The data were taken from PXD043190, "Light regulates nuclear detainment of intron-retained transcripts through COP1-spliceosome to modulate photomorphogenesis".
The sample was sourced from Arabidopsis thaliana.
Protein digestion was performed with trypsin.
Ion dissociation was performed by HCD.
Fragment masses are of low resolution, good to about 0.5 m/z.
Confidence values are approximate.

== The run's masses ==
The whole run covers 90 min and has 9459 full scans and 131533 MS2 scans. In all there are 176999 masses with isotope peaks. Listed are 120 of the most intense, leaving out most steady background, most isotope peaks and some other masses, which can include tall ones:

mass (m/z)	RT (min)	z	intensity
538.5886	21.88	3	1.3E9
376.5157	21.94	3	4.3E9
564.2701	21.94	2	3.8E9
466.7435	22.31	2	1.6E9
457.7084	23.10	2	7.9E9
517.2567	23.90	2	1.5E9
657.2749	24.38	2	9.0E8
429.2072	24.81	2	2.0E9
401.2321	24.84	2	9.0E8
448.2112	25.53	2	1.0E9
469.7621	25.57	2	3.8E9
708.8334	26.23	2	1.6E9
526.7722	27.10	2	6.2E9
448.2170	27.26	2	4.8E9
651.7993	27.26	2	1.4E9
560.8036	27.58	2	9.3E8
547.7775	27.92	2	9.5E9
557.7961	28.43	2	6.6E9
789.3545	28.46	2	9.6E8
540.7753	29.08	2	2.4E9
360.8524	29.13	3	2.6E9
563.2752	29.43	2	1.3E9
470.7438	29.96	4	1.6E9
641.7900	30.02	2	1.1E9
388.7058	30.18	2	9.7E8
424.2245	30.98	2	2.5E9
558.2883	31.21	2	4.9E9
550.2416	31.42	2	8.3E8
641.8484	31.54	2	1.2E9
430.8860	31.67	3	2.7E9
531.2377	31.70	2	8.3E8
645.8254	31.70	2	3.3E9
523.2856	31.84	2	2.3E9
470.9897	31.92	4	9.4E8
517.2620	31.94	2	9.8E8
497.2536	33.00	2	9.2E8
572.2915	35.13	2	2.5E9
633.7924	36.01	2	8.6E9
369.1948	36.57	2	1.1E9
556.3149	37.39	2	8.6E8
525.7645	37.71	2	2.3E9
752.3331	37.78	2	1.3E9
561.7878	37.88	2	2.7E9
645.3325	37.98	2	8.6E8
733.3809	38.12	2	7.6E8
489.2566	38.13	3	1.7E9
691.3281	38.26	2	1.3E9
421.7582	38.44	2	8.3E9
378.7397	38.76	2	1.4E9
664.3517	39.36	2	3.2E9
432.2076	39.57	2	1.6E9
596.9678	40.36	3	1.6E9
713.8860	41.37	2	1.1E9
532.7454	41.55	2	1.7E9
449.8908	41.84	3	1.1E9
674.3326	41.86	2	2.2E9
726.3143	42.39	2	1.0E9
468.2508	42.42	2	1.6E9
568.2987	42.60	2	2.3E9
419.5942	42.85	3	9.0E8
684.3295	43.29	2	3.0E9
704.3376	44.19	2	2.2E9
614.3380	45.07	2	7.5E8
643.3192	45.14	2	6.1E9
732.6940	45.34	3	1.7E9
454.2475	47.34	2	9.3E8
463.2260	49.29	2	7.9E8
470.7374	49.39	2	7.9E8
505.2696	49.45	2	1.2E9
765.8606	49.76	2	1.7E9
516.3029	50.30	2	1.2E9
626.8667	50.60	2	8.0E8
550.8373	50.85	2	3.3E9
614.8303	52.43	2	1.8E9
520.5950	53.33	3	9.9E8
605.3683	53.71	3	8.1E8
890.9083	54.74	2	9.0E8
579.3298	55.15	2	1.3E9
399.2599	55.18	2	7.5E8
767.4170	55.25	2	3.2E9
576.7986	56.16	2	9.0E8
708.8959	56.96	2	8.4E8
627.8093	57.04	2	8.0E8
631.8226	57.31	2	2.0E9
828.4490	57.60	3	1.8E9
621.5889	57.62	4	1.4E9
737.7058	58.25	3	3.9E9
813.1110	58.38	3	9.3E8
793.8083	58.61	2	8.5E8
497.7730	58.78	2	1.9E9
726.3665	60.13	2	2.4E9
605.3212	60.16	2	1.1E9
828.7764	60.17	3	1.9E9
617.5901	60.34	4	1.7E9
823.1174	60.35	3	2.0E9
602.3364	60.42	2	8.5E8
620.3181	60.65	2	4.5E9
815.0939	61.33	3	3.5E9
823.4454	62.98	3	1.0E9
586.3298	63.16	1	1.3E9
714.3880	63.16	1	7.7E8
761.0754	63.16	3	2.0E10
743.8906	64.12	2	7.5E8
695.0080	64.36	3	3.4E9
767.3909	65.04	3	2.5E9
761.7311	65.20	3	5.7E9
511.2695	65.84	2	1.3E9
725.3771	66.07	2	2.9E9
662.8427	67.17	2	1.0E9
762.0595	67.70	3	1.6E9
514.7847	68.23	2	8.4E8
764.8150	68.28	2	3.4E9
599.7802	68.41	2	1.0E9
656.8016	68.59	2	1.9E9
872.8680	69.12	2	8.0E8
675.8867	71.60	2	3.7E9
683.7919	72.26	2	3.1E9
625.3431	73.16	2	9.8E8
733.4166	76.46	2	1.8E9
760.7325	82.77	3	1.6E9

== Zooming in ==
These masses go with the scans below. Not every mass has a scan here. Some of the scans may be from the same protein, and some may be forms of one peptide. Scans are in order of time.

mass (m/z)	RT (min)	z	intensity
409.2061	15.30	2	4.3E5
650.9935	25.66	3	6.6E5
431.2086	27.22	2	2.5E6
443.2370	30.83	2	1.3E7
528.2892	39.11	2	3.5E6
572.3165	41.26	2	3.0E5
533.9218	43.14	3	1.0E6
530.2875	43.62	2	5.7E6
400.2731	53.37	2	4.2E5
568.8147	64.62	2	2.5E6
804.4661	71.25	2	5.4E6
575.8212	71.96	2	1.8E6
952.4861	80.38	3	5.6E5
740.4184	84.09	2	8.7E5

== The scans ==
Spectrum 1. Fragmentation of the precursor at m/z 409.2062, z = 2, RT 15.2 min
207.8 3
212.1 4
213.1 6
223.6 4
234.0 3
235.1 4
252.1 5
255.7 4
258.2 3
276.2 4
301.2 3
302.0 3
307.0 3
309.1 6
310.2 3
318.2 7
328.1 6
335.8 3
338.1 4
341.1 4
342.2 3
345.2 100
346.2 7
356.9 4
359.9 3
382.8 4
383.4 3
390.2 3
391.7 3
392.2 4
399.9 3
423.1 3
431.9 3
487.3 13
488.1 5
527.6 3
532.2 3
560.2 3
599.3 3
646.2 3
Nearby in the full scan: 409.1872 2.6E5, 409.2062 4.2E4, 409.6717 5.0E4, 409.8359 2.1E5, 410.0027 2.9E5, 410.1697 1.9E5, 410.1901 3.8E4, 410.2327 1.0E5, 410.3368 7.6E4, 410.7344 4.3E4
Annotated peaks: nothing assigned
Leading candidate: no peptide assigned

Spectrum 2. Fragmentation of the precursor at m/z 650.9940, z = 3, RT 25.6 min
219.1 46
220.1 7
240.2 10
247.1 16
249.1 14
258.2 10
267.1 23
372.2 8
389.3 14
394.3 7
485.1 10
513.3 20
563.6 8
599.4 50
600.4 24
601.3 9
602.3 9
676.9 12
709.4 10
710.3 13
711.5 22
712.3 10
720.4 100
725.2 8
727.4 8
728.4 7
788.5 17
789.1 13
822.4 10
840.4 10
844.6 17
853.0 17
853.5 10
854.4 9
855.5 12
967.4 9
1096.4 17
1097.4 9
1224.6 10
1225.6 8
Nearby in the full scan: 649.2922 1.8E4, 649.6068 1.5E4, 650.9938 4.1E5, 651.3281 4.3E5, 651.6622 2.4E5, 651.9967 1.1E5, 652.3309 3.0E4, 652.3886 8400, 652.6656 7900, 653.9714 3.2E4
Annotated peaks:
y3 +NQK: 389.3
y5 +PL: 599.4
y6 +Q: 727.4
y7 +K: 855.5
y12++: 720.4
y13++ +H: 788.5
y14++ +E: 853.0
b2 +FV: 247.1
b4 +EH: 513.3
b8: 967.4
b9 +E: 1096.4
b10 +K: 1224.6
b11++ +Q: 676.9
b12++ +P: 725.2
y2-NH3: 258.2
y3-NH3: 372.2
y6-H2O: 709.4
y6-NH3: 710.3
a2: 219.1
y4-NH3 or a4: 485.1
y15+++ or b15+++: 602.3
y5 13C: 600.4
b9 13C: 1097.4
b10 13C: 1225.6
Leading candidate: FVEHPENNEKQPLNQK (prob. 99%)

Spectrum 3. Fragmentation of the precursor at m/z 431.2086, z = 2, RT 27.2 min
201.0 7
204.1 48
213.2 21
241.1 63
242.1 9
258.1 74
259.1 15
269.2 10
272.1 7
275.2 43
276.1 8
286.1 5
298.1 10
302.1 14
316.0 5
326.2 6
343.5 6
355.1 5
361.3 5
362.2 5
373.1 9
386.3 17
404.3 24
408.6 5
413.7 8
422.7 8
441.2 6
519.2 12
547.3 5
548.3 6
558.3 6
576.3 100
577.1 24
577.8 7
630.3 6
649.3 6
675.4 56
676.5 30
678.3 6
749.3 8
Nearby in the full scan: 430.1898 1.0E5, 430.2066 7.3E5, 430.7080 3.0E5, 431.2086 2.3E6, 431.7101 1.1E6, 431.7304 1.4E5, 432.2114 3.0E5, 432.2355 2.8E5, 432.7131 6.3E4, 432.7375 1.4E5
Annotated peaks:
y2 +GK: 204.1
y3 +A: 275.2
y4 +E: 404.3
y5 +D: 519.2
y6 +G: 576.3
y7 +V: 675.4
b2 +WV: 286.1
y4-H2O: 386.3
y6-H2O: 558.3
b2-NH3: 269.2
b3-NH3: 326.2
b4-NH3: 441.2
a2: 258.1
a6: 630.3
y6 13C: 577.1
y7 13C: 676.5
Leading candidate: WVGDEAGK (prob. 99%)

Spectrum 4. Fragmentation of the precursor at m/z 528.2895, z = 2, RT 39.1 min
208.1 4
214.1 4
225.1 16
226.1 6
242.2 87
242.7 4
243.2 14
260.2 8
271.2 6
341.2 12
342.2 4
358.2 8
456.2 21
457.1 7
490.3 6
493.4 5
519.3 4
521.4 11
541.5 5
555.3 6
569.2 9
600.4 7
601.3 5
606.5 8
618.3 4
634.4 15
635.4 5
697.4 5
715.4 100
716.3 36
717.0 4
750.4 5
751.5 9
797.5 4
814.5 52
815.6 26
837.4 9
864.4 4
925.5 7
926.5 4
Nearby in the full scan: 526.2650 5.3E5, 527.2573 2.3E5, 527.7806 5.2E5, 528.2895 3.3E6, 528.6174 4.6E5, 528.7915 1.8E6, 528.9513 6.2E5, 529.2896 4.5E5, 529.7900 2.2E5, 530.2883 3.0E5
Annotated peaks:
y2 +IK: 260.2
y4 +DD: 490.3
y5 +Q: 618.3
y6 +P: 715.4
y7 +V: 814.5
b2 +LQ: 242.2
b3 +V: 341.2
y5-H2O: 600.4
y6-H2O: 697.4
y7-NH3: 797.5
y8-NH3: 925.5
b2-NH3: 225.1
a2: 214.1
y3-NH3 or y6++: 358.2
p-H2O++: 519.3
y6 13C: 716.3
y7 13C: 815.6
y8-NH3 13C: 926.5
Leading candidate: LQVPQDDIK (prob. 99%)

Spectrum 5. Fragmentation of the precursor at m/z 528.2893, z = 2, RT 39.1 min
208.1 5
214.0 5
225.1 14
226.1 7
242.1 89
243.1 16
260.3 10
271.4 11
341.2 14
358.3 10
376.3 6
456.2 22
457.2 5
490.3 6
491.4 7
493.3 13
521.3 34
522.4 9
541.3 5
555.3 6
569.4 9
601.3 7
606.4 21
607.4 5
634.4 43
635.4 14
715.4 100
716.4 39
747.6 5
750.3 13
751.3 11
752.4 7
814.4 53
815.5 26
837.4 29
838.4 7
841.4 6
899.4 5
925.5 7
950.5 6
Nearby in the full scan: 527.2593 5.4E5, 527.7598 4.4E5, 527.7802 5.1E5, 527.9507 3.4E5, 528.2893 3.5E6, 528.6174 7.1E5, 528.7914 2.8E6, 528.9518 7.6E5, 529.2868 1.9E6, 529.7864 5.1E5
Same precursor as scan 4 and at about the same time. Recurring here: that scan's b2, b3, y2, y4, y6 and y7.
Annotated peaks:
y2 +IK: 260.3
y4 +DD: 490.3
y6 +PQ: 715.4
y6++: 358.3
y7 +V: 814.4
b2 +LQ: 242.1
b3 +V: 341.2
y5-NH3: 601.3
y8-NH3: 925.5
b2-NH3: 225.1
a2: 214.0
y6 13C: 716.4
y7 13C: 815.5
Leading candidate: LQVPQDDIK (prob. 98%)

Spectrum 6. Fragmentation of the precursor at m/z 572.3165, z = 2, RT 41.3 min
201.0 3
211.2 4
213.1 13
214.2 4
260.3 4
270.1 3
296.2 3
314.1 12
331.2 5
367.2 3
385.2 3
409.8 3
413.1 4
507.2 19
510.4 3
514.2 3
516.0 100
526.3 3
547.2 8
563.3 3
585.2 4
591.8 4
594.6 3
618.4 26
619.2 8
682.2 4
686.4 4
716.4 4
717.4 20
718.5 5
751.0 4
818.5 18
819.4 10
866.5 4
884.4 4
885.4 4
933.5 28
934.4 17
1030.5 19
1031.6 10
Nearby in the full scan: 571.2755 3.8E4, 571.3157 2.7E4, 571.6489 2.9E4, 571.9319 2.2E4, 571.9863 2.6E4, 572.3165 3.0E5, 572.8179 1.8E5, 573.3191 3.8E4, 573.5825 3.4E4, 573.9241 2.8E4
Annotated peaks:
y2 +IK: 260.3
y3 +A: 331.2
y5 +SE: 547.2
y6 +A: 618.4
y7 +V: 717.4
y8 +T: 818.5
y8++: 409.8
y9 +D: 933.5
y10 +P: 1030.5
y10++: 516.0
b2 +IP: 211.2
b5 +DTV: 526.3
b9: 884.4
b9-H2O: 866.5
p-H2O++: 563.3
y6 13C: 619.2
y7 13C: 718.5
y8 13C: 819.4
y9 13C: 934.4
y10 13C: 1031.6
Leading candidate: IPDTVASEAIK (prob. 99%)

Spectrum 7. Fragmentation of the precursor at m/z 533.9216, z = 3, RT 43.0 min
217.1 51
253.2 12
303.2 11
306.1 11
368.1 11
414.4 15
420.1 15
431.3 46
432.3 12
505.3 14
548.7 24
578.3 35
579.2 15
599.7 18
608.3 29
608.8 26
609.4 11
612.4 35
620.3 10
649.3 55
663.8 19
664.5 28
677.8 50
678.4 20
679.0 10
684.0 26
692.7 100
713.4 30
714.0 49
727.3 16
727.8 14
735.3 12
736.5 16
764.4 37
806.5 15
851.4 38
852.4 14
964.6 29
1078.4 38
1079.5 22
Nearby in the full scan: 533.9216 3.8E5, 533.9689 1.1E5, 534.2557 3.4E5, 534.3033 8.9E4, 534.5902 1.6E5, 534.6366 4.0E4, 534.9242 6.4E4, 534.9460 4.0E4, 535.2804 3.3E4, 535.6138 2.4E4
Annotated peaks:
y2 +QR: 303.2
y3 +Q: 431.3
y4 +F: 578.3
y6 +DA: 764.4
y7 +S: 851.4
y8 +L: 964.6
y9 +N: 1078.4
y10++ +H: 608.8
y12++ +PA: 692.7
b2 +TD: 217.1
b13++: 713.4
y5 or b12++: 649.3
y3 13C: 432.3
y4 13C: 579.2
y7 13C: 852.4
y9 13C: 1079.5
Leading candidate: TDPAHNLSDAFQQR (prob. 99%)

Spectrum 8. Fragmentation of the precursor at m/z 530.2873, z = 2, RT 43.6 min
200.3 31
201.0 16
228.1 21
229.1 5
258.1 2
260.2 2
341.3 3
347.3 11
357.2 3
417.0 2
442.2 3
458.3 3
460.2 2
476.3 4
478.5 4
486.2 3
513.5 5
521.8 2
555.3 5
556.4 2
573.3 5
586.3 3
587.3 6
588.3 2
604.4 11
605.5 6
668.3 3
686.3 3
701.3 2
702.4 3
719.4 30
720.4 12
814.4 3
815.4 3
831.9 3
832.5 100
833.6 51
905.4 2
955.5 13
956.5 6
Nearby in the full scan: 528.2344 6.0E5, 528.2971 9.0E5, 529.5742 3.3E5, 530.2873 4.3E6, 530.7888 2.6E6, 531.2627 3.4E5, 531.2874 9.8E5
Annotated peaks:
y2 +LK: 260.2
y3 +S: 347.3
y4 +E: 476.3
y5 +Q: 604.4
y6 +D: 719.4
y7 +L: 832.5
b2 +NI: 228.1
b3 +L: 341.3
y4-H2O: 458.3
y5-H2O: 586.3
y5-NH3: 587.3
y6-H2O: 701.3
y6-NH3: 702.4
y7-H2O: 814.4
a2: 200.3
y5-NH3 13C: 588.3
y6 13C: 720.4
y7 13C: 833.6
Leading candidate: NILDQESLK (prob. 99%)

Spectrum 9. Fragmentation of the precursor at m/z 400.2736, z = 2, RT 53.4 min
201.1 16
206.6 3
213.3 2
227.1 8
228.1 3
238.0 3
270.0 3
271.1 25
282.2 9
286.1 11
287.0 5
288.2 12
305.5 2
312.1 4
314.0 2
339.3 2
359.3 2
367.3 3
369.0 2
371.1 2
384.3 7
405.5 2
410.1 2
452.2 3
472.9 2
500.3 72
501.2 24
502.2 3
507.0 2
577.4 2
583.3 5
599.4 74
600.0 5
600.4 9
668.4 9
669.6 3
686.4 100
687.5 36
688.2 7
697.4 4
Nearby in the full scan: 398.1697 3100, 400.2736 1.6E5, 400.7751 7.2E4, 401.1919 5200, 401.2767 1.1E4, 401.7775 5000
Annotated peaks:
y2 +LR: 288.2
y4 +VI: 500.3
y5 +V: 599.4
y6 +S: 686.4
b2 +LS: 201.1
y2-NH3: 271.1
y3-NH3: 384.3
y6-H2O: 668.4
b3-H2O: 282.2
y4 13C: 501.2
y6-H2O 13C: 669.6
y6 13C: 687.5
Leading candidate: LSVVILR (prob. 40%); or ISVVLLR (prob. 40%); or anything else (prob. 20%)

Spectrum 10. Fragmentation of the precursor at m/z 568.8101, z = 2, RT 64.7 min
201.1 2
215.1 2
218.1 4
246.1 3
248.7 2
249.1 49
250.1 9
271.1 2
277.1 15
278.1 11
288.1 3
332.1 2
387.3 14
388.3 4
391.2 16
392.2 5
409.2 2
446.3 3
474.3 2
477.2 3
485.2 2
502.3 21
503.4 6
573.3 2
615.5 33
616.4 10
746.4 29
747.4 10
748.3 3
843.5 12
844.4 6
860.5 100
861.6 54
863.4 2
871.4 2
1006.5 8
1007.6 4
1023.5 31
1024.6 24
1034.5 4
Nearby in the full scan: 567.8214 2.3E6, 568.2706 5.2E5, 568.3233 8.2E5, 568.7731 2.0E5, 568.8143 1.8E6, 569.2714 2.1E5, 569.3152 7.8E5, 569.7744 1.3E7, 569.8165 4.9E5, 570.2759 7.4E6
Annotated peaks:
y2 +LR: 288.1
y3 +V: 387.3
y4 +D: 502.3
y5 +I: 615.5
y6 +M: 746.4
y7 +N: 860.5
y8 +Y: 1023.5
b2 +IY: 277.1
b3 +N: 391.2
y2-NH3: 271.1
y4-NH3: 485.2
y7-NH3: 843.5
y8-NH3: 1006.5
a2: 249.1
y3 13C: 388.3
b3 13C: 392.2
y4 13C: 503.4
y5 13C: 616.4
y6 13C: 747.4
y7-NH3 13C: 844.4
y7 13C: 861.6
y8-NH3 13C: 1007.6
y8 13C: 1024.6
Leading candidate: IYNMIDVLR (prob. 99%)

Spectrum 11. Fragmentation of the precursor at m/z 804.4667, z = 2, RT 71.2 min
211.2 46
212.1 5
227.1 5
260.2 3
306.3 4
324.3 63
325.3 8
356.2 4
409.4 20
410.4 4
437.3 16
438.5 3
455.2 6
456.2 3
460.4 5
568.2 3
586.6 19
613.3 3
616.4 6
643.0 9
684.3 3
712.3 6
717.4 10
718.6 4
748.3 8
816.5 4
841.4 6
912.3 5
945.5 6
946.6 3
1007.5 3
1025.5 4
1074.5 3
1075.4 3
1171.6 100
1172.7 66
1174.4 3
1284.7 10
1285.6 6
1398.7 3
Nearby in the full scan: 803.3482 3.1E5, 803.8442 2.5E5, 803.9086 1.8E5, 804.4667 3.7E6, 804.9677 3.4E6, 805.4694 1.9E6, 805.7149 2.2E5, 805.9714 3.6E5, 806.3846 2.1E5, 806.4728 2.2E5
Annotated peaks:
y2 +LK: 260.2
y4 +EA: 460.4
y6 +GV: 616.4
y7 +T: 717.4
y8 +V: 816.5
y9 +E: 945.5
y10 +E: 1074.5
y11 +P: 1171.6
y11++: 586.6
y12 +L: 1284.7
y12++: 643.0
y14++ +PL: 748.3
b2 +LP: 211.2
b3 +L: 324.3
b4 +L: 437.3
b3-H2O: 306.3
a4: 409.4
b4 13C: 438.5
y9 13C: 946.6
y11 13C: 1172.7
y12 13C: 1285.6
Leading candidate: LPLLPEEVTGVEALK (prob. 99%)

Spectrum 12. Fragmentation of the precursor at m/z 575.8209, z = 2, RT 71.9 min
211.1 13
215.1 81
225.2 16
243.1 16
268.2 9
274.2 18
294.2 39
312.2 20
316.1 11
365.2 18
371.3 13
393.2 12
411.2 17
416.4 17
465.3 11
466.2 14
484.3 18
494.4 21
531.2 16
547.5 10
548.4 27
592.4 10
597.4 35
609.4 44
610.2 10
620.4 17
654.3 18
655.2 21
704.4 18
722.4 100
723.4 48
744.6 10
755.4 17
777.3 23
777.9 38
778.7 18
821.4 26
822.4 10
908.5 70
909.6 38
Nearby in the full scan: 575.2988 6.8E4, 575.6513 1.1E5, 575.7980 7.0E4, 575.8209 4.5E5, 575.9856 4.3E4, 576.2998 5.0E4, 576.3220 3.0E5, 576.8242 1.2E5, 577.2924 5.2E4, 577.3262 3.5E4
Annotated peaks:
y2 +FK: 294.2
y4 +SI: 494.4
y5 +D: 609.4
y6 +I: 722.4
y7 +V: 821.4
y8 +S: 908.5
b2 +EL: 243.1
y5-NH3: 592.4
b2-H2O: 225.2
b3-H2O: 312.2
b4-H2O: 411.2
a2: 215.1
y5 13C: 610.2
y6 13C: 723.4
y7 13C: 822.4
y8 13C: 909.6
Leading candidate: ELSVIDSIFK (prob. 99%)

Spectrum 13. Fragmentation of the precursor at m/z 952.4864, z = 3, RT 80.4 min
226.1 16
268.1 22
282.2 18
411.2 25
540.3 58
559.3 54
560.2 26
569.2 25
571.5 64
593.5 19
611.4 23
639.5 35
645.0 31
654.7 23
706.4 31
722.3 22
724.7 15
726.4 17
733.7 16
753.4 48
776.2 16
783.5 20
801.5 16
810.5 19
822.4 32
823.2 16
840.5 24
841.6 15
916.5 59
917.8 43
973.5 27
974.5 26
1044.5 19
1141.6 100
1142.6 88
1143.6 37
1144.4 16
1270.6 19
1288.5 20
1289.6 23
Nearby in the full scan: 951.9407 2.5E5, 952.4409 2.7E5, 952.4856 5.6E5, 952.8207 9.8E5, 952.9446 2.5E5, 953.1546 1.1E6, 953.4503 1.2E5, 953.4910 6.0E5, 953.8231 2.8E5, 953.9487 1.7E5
Annotated peaks:
y5: 559.3
y6 +F: 706.4
y8 +PL: 916.5
y9 +G: 973.5
y10 +A: 1044.5
y11 +P: 1141.6
y11++: 571.5
y12 +F: 1288.5
y12++: 645.0
b6: 569.2
b9 +ATV: 840.5
b13: 1270.6
b3-H2O: 268.1
b9-H2O: 822.4
y5 13C: 560.2
b9-H2O 13C: 823.2
b9 13C: 841.6
y11 13C: 1142.6
Leading candidate: LGDPSVATVEDVSPTVFPAGPLFPTEGR (prob. 90%)

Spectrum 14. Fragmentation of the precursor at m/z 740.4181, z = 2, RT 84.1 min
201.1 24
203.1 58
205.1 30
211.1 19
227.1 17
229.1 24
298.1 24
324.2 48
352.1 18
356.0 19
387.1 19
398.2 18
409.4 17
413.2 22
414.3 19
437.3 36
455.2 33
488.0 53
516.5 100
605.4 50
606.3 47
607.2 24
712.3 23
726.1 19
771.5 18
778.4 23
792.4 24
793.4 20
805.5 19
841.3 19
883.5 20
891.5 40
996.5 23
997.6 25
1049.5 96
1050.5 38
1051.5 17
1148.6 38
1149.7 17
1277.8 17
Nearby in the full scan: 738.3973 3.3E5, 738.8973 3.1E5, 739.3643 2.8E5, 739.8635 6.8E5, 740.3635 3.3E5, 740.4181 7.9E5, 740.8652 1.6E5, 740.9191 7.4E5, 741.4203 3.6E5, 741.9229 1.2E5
Against scan 11, the neutral mass is about 128.10 Da lighter. Shared peaks include scan 11's b2, b3 and b4.
Annotated peaks:
y2 +AL: 203.1
b2 +LP: 211.1
b3 +L: 324.2
b4 +L: 437.3
b7 +PEE: 792.4
b8 +V: 891.5
b10 +TG: 1049.5
b11 +V: 1148.6
b12 +E: 1277.8
y4-H2O: 413.2
a4: 409.4
b10 13C: 1050.5
b11 13C: 1149.7
Leading candidate: LPLLPEEVTGVEAL (prob. 99%)

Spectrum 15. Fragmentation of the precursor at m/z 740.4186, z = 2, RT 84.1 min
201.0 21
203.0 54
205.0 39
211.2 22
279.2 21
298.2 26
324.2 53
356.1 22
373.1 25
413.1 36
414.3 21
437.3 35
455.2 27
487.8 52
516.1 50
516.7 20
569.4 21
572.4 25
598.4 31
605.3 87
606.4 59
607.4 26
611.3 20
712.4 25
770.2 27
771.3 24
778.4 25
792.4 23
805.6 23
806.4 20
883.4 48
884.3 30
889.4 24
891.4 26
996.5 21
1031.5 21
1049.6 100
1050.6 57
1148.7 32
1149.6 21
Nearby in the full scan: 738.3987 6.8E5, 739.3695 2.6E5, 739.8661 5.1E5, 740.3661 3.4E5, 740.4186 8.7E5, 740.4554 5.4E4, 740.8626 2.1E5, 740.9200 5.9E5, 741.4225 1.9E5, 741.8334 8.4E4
The same precursor as scan 14 and at about the same time. Shared peaks include that scan's b2, b3, b4, b7, b8, b10, b11 and y2.
Annotated peaks:
y2 +AL: 203.0
b2 +LP: 211.2
b3 +L: 324.2
b4 +L: 437.3
b7 +PEE: 792.4
b8 +V: 891.4
b10 +TG: 1049.6
b11 +V: 1148.7
b10-H2O: 1031.5
b10 13C: 1050.6
b11 13C: 1149.6
Leading candidate: LPLLPEEVTGVEAL (prob. 98%)

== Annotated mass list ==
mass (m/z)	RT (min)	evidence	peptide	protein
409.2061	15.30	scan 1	unlabelled	-
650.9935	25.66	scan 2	FVEHPENNEKQPLNQK	PVA41
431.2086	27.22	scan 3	WVGDEAGK	OEP37
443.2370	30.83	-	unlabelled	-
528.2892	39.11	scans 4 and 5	LQVPQDDIK	OEP37
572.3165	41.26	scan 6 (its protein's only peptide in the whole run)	IPDTVASEAIK	NRG2 (rests on one peptide)
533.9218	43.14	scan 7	TDPAHNLSDAFQQR	GET3A
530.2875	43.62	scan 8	NILDQESLK	GET3A
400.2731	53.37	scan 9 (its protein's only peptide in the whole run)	LSVVILR (only a guess)	RLP45 (or a close relative), if the peptide is right (rests on one peptide)
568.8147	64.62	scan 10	IYNMIDVLR	DAPB1 (or a close relative)
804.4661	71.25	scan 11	LPLLPEEVTGVEALK	GET3A
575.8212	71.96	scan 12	ELSVIDSIFK	EIF6-2
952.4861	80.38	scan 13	LGDPSVATVEDVSPTVFPAGPLFPTEGR	DEGP8
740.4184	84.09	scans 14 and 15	LPLLPEEVTGVEAL	GET3A

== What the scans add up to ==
- Scans 3, 4 and 5: 2 peptides of Outer envelope pore protein 37, chloroplastic (OEP37, O80565). These scans cover residues 300-307 and 321-329 of its 343 residues.
- Scans 7, 8, 11, 14 and 15: 4 peptides of ATPase GET3A (GET3A, Q949M9). These scans cover residues 12-20, 55-68 and 293-307 of its 353 residues.